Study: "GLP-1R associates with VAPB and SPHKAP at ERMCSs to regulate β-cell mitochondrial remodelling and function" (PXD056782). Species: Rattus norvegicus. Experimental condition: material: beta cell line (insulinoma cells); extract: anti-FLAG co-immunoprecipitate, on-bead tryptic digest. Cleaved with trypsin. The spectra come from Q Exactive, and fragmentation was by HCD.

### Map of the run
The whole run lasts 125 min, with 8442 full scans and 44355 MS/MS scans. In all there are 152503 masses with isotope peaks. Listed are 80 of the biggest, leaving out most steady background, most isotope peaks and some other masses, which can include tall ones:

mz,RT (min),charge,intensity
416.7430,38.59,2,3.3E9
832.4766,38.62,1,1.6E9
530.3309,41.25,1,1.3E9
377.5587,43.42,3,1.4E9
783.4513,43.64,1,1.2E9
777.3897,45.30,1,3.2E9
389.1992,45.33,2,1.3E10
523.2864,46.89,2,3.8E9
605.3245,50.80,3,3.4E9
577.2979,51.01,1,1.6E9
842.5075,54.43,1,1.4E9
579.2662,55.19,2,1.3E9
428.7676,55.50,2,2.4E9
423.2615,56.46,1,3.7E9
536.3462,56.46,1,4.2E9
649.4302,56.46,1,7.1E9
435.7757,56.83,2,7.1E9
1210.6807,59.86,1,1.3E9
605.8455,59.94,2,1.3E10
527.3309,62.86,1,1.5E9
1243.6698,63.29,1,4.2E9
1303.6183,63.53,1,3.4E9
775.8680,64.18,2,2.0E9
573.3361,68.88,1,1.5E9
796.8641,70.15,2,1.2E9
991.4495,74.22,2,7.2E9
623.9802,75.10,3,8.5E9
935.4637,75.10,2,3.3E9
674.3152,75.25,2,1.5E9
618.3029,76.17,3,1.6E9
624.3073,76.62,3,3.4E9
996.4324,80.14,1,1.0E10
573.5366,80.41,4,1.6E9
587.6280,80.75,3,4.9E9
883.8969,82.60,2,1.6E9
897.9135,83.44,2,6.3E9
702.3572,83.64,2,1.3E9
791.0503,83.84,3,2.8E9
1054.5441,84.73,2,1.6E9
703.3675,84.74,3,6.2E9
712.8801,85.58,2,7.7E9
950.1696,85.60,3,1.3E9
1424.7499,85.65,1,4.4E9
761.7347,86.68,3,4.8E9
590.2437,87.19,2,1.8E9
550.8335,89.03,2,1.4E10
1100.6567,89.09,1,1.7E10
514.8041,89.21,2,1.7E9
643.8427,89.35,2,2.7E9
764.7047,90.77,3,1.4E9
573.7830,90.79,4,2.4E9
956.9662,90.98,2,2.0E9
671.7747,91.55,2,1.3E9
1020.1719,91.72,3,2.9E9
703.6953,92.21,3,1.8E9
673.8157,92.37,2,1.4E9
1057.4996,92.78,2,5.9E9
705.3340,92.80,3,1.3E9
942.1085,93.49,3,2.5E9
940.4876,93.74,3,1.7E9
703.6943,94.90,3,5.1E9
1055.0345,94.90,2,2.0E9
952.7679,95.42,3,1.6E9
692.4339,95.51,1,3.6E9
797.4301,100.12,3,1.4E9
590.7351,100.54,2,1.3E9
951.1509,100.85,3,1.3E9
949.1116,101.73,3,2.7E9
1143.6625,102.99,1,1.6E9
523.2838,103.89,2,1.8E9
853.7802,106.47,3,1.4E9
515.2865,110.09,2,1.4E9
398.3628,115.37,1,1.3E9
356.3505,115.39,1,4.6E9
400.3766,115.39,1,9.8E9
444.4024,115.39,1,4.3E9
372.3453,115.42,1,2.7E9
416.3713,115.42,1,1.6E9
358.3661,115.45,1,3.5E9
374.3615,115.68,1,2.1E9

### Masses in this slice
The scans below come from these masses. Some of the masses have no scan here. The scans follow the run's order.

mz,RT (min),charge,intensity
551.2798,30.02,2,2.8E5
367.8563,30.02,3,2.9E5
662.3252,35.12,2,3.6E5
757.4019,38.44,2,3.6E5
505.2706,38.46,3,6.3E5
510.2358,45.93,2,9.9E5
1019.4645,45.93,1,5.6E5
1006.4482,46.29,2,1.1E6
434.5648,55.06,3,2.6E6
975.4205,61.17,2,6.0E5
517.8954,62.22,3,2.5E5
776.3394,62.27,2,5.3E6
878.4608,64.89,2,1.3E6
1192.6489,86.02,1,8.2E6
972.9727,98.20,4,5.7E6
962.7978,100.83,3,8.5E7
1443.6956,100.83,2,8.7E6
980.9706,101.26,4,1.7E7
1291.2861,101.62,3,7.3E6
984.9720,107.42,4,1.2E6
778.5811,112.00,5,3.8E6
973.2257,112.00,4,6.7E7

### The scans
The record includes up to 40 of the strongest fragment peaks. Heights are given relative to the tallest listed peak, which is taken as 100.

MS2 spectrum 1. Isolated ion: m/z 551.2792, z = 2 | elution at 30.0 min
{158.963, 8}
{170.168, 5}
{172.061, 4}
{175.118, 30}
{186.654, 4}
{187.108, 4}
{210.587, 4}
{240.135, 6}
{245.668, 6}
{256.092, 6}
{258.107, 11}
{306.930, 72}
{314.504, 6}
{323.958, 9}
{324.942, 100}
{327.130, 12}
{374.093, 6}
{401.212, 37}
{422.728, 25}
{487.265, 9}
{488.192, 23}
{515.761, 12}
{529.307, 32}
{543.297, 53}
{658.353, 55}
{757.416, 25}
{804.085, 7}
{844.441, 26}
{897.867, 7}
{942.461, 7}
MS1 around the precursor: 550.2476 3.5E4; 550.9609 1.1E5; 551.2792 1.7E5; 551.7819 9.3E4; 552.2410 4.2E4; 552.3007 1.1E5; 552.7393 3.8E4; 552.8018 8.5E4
Best candidate: AGESVEKPER
Estimated confidence: 99%
Marked peaks: y1 (175.12) | SV internal (187.11) | b3 (258.11) | b4-18 (327.13) | y3 (401.21) | y7^2+ (422.73) | y9^2+ (515.76) | y4 (529.31) | y5 (658.35) | y6 (757.42) | y7 (844.44)

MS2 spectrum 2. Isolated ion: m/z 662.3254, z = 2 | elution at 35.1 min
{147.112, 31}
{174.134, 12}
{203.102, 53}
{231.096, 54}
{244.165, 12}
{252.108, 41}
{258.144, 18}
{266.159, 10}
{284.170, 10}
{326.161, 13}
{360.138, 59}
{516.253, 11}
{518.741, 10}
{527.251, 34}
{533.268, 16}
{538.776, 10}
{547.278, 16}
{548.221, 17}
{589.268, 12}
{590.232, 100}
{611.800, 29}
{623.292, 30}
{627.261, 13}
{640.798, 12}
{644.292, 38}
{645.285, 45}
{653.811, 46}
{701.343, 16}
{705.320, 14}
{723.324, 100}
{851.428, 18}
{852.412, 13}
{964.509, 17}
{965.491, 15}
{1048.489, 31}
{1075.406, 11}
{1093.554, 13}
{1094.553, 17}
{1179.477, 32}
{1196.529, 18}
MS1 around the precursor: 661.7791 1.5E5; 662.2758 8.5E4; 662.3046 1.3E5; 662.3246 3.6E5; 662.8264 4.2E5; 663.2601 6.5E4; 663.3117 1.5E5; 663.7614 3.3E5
Best candidate: TEELKPQAEEK + a sodium ion in place of a proton (+21.982 Da) (site open)
Estimated confidence: 90%
Marked peaks: y1 (147.11) | a2 (203.10) | b2 (231.10) | y2-18 (258.14) | b3 (360.14) | y9^2+ (547.28) | b10^2+ (589.27) | y10^2+ (611.80) | precursor-17^2+ (653.81) | y6-18 (705.32) | y6 (723.32) | y7 (851.43) | y8 (964.51) | b9 (1048.49) | y9 (1093.55) | y9 iso1 (1094.55)

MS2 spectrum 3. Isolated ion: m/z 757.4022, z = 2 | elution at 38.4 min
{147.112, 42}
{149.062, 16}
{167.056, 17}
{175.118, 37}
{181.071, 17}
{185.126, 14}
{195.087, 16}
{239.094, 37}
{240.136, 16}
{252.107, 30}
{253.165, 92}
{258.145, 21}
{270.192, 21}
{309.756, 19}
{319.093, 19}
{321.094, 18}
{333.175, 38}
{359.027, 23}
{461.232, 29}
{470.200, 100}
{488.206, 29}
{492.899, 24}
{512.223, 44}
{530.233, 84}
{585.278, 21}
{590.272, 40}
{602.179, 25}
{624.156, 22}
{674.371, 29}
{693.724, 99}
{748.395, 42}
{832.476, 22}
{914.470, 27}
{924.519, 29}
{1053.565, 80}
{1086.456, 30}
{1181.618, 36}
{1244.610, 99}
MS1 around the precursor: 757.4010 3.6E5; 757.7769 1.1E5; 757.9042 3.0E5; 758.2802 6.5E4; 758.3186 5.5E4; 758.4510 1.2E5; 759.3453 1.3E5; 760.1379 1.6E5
Best candidate: LRPAATSQVEGAGEK
Estimated confidence: 90%
Marked peaks: y1 (147.11) | b2-17 (253.17) | y2-18 (258.15) | b2 (270.19) | y3 (333.18) | y5 (461.23) | y6 (590.27) | precursor-18^2+ (748.40) | b9 (924.52) | b10 (1053.57) | b12 (1181.62) | y13 (1244.61)

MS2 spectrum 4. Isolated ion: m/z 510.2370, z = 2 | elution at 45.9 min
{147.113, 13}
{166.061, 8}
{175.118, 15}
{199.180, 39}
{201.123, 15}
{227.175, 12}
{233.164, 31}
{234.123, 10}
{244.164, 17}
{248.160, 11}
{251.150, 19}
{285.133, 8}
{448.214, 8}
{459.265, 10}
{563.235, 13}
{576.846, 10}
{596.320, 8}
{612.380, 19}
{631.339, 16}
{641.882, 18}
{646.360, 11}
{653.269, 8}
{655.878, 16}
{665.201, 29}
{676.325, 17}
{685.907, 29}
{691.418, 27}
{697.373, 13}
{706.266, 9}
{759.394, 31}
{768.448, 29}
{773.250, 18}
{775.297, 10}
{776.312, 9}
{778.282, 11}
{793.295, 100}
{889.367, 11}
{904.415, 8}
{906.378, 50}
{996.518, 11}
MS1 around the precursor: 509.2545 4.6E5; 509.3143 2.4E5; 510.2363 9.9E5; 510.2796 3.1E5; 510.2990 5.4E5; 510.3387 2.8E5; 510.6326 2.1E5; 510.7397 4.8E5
Best candidate: ILSSDDYGK + a sodium ion in place of a proton (+21.982 Da) (site open)
Estimated confidence: 90%
Marked peaks: y1 (147.11) | a2 (199.18) | b2 (227.18) | b6 (653.27) | y6 (706.27) | y7 (793.30) | y8 (906.38)

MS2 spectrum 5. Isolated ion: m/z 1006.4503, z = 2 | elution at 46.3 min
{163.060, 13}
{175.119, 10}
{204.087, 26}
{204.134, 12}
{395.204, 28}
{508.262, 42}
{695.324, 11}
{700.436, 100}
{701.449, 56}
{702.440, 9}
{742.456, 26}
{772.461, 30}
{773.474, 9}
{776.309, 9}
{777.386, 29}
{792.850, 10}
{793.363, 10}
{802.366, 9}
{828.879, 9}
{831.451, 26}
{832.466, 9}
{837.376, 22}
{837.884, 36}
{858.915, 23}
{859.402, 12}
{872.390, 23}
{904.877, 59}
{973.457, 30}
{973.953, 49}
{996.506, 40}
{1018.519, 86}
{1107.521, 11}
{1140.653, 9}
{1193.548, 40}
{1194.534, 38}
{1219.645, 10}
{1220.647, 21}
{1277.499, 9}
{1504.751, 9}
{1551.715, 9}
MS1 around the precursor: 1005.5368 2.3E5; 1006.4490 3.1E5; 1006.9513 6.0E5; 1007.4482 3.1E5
Best candidate: unassigned

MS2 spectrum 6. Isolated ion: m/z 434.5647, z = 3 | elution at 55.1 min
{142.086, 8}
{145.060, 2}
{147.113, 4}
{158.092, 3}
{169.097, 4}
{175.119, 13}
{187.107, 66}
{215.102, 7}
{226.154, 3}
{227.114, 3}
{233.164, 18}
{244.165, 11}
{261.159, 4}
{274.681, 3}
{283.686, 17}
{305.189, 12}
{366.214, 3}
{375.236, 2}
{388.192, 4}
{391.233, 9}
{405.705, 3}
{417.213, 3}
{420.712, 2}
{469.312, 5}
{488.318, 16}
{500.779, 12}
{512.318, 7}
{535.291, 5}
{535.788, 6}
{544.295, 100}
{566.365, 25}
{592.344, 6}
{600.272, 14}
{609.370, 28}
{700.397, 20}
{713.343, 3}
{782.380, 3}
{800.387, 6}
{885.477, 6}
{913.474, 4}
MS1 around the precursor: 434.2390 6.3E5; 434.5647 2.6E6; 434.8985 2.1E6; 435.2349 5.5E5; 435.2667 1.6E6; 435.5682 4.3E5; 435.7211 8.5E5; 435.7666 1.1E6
Best candidate: DVSGSRPDLSLR
Estimated confidence: 99%
Marked peaks: SG internal (145.06) | y1-17 (158.09) | y1 (175.12) | a2 (187.11) | b2 (215.10) | y3 (375.24) | SGSR internal (388.19) | y4 (488.32) | y9^2+ (500.78) | y10-18^2+ (535.29) | y10-18^2+ iso1 (535.79) | y10^2+ (544.30) | y6 (700.40)

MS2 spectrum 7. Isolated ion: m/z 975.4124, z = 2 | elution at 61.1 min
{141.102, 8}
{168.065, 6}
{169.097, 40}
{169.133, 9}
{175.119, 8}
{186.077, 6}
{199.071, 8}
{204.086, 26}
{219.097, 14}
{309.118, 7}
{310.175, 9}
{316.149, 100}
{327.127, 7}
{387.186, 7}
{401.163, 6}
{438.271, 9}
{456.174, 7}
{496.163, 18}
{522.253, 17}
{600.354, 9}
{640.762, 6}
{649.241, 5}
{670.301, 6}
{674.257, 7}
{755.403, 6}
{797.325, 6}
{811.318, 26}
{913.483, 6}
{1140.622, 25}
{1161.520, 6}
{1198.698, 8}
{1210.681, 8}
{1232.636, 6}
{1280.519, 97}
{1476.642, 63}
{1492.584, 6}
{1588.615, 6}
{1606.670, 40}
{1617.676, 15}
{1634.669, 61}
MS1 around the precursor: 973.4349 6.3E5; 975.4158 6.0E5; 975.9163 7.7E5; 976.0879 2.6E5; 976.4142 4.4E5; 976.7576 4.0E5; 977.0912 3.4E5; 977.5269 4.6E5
Best candidate: EAGSEPVPEQESTEAAPAE plus a sodium ion in place of a proton (+21.982 Da), site not determined
Estimated confidence: 40%
Marked peaks: AP-28 internal (141.10) | AP internal (169.10) | y2 (219.10) | y3 (316.15) | b4-18 (327.13) | y4 (387.19) | b5-18 (456.17) | b7 (670.30) | y8 (797.33) | y12 (1280.52) | y14 (1476.64) | a16 (1606.67) | b16 (1634.67)

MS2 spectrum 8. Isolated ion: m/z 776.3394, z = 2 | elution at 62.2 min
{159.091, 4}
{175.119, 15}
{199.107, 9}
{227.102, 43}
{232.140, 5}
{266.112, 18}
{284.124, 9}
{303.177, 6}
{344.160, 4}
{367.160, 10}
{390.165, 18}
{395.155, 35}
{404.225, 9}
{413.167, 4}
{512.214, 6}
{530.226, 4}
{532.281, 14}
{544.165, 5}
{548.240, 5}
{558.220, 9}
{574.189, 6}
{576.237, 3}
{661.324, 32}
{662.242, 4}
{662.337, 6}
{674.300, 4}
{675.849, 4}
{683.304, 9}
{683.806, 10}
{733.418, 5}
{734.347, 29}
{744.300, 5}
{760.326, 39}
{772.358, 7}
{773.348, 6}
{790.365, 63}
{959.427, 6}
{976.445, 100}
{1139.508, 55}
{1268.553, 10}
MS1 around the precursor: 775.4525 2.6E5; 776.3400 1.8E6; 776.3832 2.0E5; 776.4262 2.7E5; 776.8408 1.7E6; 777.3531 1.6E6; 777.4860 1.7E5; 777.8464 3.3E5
Best candidate: EGPEYWEEQTQR
Estimated confidence: 99%
Marked peaks: imm. W (159.09) | y1 (175.12) | PE-28 internal (199.11) | PE internal (227.10) | b3-18 (266.11) | b3 (284.12) | y2 (303.18) | PEY internal (390.17) | b4-18 (395.16) | y3 (404.23) | b4 (413.17) | y4 (532.28) | b5-18 (558.22) | y5 (661.32) | y10-18^2+ (674.30) | y10^2+ (683.30) | y10^2+ iso1 (683.81) | b6-18 (744.30) | y6-18 (772.36) | y6 (790.37) | y7-17 (959.43) | y7 (976.45) | y8 (1139.51) | y9 (1268.55)

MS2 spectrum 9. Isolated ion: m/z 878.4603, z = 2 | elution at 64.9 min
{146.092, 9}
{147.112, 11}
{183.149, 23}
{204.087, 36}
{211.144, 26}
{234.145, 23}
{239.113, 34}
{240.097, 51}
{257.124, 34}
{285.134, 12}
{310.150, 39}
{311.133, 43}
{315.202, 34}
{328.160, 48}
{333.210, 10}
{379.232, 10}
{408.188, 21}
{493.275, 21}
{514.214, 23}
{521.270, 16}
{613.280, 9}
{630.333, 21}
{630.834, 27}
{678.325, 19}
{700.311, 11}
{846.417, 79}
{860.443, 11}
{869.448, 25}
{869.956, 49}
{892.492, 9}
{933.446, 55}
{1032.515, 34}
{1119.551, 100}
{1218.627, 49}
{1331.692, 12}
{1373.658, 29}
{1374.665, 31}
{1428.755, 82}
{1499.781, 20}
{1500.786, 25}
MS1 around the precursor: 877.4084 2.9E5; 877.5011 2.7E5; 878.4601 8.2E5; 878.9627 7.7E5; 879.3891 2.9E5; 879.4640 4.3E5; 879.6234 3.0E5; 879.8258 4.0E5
Best candidate: QQAPLVSVSPASEEVSK
Estimated confidence: 99%
Marked peaks: y1 (147.11) | PL-28 internal (183.15) | PL internal (211.14) | y2 (234.15) | b2-18 (239.11) | b2-17 (240.10) | b2 (257.12) | b3-18 (310.15) | b3-17 (311.13) | y3-18 (315.20) | b3 (328.16) | y3 (333.21) | b4-17 (408.19) | PASEE internal (514.21) | b5-17 (521.27) | PASEEV internal (613.28) | y6 (678.33) | y8 (846.42) | precursor-18^2+ (869.45) | precursor-17^2+ (869.96) | b9-18 (892.49) | y9 (933.45) | y10 (1032.52) | y11 (1119.55) | y12 (1218.63) | y13 (1331.69) | y14 (1428.76) | y15 (1499.78) | y15 iso1 (1500.79)

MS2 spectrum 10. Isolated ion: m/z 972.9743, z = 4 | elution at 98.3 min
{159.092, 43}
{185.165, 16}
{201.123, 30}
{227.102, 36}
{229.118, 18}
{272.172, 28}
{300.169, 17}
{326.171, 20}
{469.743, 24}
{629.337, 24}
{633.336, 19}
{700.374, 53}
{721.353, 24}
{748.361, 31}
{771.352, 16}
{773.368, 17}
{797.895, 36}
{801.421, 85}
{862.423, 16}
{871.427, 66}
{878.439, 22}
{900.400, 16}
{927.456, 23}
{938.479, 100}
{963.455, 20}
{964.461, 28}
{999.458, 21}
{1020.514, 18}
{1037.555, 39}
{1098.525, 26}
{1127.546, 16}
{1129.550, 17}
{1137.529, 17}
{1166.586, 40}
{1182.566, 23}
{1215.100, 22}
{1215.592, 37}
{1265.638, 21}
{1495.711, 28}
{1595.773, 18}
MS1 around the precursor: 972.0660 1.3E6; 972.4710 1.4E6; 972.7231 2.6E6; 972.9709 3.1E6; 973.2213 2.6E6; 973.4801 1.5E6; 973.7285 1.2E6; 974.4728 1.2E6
Best candidate: VTCVVVDISKDDPEVQFSWFVDDVEVHTAQTQPR
Estimated confidence: 90%
Marked peaks: imm. W (159.09) | b2 (201.12) | PE internal (227.10) | DI internal (229.12) | y2 (272.17) | PEV internal (326.17) | y8^2+ (469.74) | y5 (629.34) | y11^2+ (633.34) | y6 (700.37) | y18^3+ (721.35) | y13^2+ (748.36) | y14^2+ (797.90) | y7 (801.42) | y15-18^2+ (862.42) | y15^2+ (871.43) | y8 (938.48) | y16^2+ (964.46) | y9-17 (1020.51) | y9 (1037.56) | y10 (1166.59) | y13 (1495.71)

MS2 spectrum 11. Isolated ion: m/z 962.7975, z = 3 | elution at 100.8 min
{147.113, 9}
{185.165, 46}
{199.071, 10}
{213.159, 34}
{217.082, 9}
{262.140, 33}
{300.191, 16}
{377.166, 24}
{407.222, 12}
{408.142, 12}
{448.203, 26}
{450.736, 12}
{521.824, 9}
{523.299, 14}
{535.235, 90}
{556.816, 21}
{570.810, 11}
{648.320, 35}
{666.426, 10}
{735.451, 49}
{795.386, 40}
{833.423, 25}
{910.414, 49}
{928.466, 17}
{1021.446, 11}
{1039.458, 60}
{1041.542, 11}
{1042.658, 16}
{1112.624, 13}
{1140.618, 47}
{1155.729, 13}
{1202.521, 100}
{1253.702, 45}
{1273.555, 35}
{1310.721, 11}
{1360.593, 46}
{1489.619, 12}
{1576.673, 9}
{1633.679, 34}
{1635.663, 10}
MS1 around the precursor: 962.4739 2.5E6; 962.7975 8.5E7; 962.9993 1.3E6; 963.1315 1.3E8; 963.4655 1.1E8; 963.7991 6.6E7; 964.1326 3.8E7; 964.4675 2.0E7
Best candidate: VLSPLRS[+79.9663]PPLIGSESAYEDFLSADDK
Estimated confidence: 95%
Marked peaks: y1 (147.11) | a2 (185.17) | SE-18 internal (199.07) | b2 (213.16) | SE internal (217.08) | y2 (262.14) | b3 (300.19) | y3 (377.17) | YED internal (408.14) | y4 (448.20) | b10-98^2+ (521.82) | y5 (535.24) | b10^2+ (570.81) | y6 (648.32) | b6 (666.43) | b7-98 (735.45) | y7 (795.39) | b7 (833.42) | y8 (910.41) | y9-18 (1021.45) | y9 (1039.46) | a10 (1112.62) | b10 (1140.62) | b11-98 (1155.73) | y10 (1202.52) | b11 (1253.70) | y11 (1273.56) | b12 (1310.72) | y12 (1360.59) | y13 (1489.62) | y14 (1576.67) | y15 (1633.68)

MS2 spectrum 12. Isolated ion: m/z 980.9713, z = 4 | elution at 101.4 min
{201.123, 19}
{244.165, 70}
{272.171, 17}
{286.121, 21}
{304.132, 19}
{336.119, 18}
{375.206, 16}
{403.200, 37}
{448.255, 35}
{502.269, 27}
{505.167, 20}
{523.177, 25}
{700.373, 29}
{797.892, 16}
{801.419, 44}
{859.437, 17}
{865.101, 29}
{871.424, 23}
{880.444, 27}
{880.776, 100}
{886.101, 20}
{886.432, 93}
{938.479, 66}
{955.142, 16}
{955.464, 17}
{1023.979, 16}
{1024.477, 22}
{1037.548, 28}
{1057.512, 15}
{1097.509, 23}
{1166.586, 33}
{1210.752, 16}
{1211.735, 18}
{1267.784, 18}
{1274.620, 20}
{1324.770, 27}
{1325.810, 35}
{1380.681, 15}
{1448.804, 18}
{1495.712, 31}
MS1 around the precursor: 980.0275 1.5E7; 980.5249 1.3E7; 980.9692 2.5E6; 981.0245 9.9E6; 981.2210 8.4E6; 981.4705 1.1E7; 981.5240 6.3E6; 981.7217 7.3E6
Against scan 10, the neutral mass is about 31.99 Da heavier. Recurring here: scan 10's y6, y7, y8, y9, y10, y13, y14^2+ and y15^2+.
Best candidate: VTCVVVDISKDDPEVQFSW[+31.9898]FVDDVEVHTAQTQPR
Estimated confidence: 85%
Marked peaks: b2 (201.12) | y2 (272.17) | b3-18 (286.12) | b3 (304.13) | a4 (375.21) | b4 (403.20) | b5 (502.27) | y6 (700.37) | y14^2+ (797.89) | y7 (801.42) | y15^2+ (871.42) | y8 (938.48) | y17^2+ (1023.98) | y17^2+ iso1 (1024.48) | y9 (1037.55) | y18^2+ (1097.51) | y10 (1166.59) | b12 (1274.62) | y12 (1380.68) | y13 (1495.71)

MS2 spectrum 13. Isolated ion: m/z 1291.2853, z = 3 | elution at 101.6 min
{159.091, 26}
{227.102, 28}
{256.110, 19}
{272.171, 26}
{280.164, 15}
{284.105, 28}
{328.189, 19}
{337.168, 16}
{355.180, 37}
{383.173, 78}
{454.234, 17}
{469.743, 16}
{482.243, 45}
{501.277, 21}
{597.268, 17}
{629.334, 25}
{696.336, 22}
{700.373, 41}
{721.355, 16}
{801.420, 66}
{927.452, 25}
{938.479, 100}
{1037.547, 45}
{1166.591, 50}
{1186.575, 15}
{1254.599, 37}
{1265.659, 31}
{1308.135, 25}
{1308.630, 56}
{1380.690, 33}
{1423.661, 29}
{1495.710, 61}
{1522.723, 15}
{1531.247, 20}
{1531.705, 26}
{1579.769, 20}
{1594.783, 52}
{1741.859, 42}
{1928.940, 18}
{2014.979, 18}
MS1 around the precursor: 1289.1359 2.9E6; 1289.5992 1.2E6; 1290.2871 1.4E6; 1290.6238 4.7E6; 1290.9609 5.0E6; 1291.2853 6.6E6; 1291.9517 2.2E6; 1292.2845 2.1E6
Best candidate: none found

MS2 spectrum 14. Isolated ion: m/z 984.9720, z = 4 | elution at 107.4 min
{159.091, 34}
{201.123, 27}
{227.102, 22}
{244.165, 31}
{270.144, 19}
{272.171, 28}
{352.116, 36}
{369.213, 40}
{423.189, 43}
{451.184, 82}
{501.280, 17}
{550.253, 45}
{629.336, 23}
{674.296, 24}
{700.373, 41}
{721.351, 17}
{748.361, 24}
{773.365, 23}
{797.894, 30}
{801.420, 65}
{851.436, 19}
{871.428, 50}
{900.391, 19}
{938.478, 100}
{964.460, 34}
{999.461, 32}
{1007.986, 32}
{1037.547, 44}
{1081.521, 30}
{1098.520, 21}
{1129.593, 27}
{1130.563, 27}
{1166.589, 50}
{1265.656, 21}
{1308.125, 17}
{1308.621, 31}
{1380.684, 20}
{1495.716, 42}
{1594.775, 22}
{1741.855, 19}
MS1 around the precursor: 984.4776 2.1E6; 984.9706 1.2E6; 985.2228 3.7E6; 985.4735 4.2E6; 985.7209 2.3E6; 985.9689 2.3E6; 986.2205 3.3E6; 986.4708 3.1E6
Relative to scan 10, this peptide measures about 47.99 Da heavier. Recurring here: that scan's y8, y9, y10, y13, y13^2+, y14^2+, y15^2+ and y18^3+.
Best candidate: VTC[+47.9847]VVVDISKDDPEVQFSWFVDDVEVHTAQTQPR
Estimated confidence: 90%
Marked peaks: imm. W (159.09) | b2 (201.12) | PE internal (227.10) | y2 (272.17) | b3 (352.12) | a4 (423.19) | b4 (451.18) | y4 (501.28) | b5 (550.25) | y5 (629.34) | y6 (700.37) | y18^3+ (721.35) | y13^2+ (748.36) | y14^2+ (797.89) | y7 (801.42) | y15^2+ (871.43) | y8 (938.48) | b9 (964.46) | y17-17^2+ (999.46) | y17^2+ (1007.99) | y9 (1037.55) | y18^2+ (1081.52) | b19^2+ (1098.52) | y10 (1166.59) | y11 (1265.66) | y22^2+ (1308.13) | y22^2+ iso1 (1308.62) | y12 (1380.68) | y13 (1495.72) | y14 (1594.78) | y15 (1741.86)

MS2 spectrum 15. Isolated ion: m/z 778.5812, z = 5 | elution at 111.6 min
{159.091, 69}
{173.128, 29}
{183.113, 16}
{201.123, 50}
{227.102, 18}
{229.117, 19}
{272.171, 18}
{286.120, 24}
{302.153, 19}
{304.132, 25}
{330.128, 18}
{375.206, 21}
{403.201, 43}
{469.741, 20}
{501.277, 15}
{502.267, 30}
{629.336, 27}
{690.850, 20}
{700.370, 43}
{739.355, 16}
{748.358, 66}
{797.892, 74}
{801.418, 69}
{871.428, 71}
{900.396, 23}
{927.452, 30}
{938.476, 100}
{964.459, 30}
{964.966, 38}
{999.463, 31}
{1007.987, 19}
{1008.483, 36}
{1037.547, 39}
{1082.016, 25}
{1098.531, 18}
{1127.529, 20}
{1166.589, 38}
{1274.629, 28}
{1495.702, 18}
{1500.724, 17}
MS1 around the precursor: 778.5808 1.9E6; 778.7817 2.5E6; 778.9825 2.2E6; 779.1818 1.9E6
The same neutral mass as scan 10, at another charge, but 13 min later. Recurring here: scan 10's y8^2+, y9, y10, y13, y13^2+, y14^2+, y15^2+ and y16^2+.
Best candidate: VTCVVVDISKDDPEVQFSWFVDDVEVHTAQTQPR
Estimated confidence: 99%
Marked peaks: imm. W (159.09) | a2 (173.13) | b2-18 (183.11) | b2 (201.12) | PE internal (227.10) | DI internal (229.12) | y2 (272.17) | b3-18 (286.12) | CVV internal (302.15) | b3 (304.13) | VDD internal (330.13) | a4 (375.21) | b4 (403.20) | y8^2+ (469.74) | y4 (501.28) | b5 (502.27) | y5 (629.34) | y12^2+ (690.85) | y6 (700.37) | y13-18^2+ (739.36) | y13^2+ (748.36) | y14^2+ (797.89) | y7 (801.42) | y15^2+ (871.43) | y8 (938.48) | y16^2+ (964.46) | y16^2+ iso1 (964.97) | y17-17^2+ (999.46) | y17^2+ (1007.99) | y17^2+ iso1 (1008.48) | y9 (1037.55) | y10 (1166.59) | b12 (1274.63) | y13 (1495.70) | b14 (1500.72)

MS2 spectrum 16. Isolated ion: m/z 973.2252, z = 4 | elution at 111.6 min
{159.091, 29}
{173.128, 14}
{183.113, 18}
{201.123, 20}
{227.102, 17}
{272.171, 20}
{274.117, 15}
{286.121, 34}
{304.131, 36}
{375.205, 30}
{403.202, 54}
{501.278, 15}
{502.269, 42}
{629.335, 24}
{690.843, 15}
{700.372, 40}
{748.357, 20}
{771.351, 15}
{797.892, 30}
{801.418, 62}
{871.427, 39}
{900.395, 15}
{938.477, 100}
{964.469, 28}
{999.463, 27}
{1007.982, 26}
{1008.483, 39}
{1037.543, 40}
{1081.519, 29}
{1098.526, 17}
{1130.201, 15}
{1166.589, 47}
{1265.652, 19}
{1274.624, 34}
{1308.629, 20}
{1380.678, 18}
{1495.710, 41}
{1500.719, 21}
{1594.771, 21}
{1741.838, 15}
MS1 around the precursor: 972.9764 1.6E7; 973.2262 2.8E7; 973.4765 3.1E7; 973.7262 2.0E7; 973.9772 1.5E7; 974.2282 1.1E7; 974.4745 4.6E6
Best candidate: VTCVVVDISKDDPEVQFSWFVDDVEVHTAQTQPR at M+1
Estimated confidence: 90%
Marked peaks: imm. W (159.09) | a2 (173.13) | b2-18 (183.11) | b2 (201.12) | PE internal (227.10) | y2 (272.17) | SW internal (274.12) | b3-18 (286.12) | b3 (304.13) | a4 (375.21) | b4 (403.20) | y4 (501.28) | b5 (502.27) | y5 (629.34) | y12^2+ (690.84) | y6 (700.37) | y13^2+ (748.36) | y14^2+ (797.89) | y7 (801.42) | y15^2+ (871.43) | y8 (938.48) | y16^2+ (964.47) | y17-17^2+ (999.46) | y17^2+ (1007.98) | y17^2+ iso1 (1008.48) | y9 (1037.54) | y18^2+ (1081.52) | b30^3+ (1130.20) | y10 (1166.59) | y11 (1265.65) | b12 (1274.62) | y12 (1380.68) | y13 (1495.71) | b14 (1500.72) | y14 (1594.77) | y15 (1741.84)

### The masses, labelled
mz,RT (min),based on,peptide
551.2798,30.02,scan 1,AGESVEKPER
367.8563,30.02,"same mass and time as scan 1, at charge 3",AGESVEKPER
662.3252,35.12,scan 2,TEELKPQAEEK with a sodium ion in place of a proton (+21.982 Da) (unlocalised)
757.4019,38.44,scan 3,LRPAATSQVEGAGEK
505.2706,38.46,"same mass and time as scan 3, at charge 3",LRPAATSQVEGAGEK
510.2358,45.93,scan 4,ILSSDDYGK + a sodium ion in place of a proton (+21.982 Da) (site open)
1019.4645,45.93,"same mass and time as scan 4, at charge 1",ILSSDDYGK + a sodium ion in place of a proton (+21.982 Da) (site open)
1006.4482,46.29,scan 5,no label
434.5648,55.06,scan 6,DVSGSRPDLSLR
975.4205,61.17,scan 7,"EAGSEPVPEQESTEAAPAE plus a sodium ion in place of a proton (+21.982 Da), site not determined (only a guess)"
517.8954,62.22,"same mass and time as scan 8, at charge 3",EGPEYWEEQTQR
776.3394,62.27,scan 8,EGPEYWEEQTQR
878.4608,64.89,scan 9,QQAPLVSVSPASEEVSK
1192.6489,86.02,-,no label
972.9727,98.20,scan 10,VTCVVVDISKDDPEVQFSWFVDDVEVHTAQTQPR
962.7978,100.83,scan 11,VLSPLRS[+79.9663]PPLIGSESAYEDFLSADDK
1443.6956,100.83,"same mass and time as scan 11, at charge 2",VLSPLRS[+79.9663]PPLIGSESAYEDFLSADDK
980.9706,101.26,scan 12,VTCVVVDISKDDPEVQFSW[+31.9898]FVDDVEVHTAQTQPR
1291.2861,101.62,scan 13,no label
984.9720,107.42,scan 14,VTC[+47.9847]VVVDISKDDPEVQFSWFVDDVEVHTAQTQPR
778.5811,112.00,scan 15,VTCVVVDISKDDPEVQFSWFVDDVEVHTAQTQPR
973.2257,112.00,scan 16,VTCVVVDISKDDPEVQFSWFVDDVEVHTAQTQPR at M+1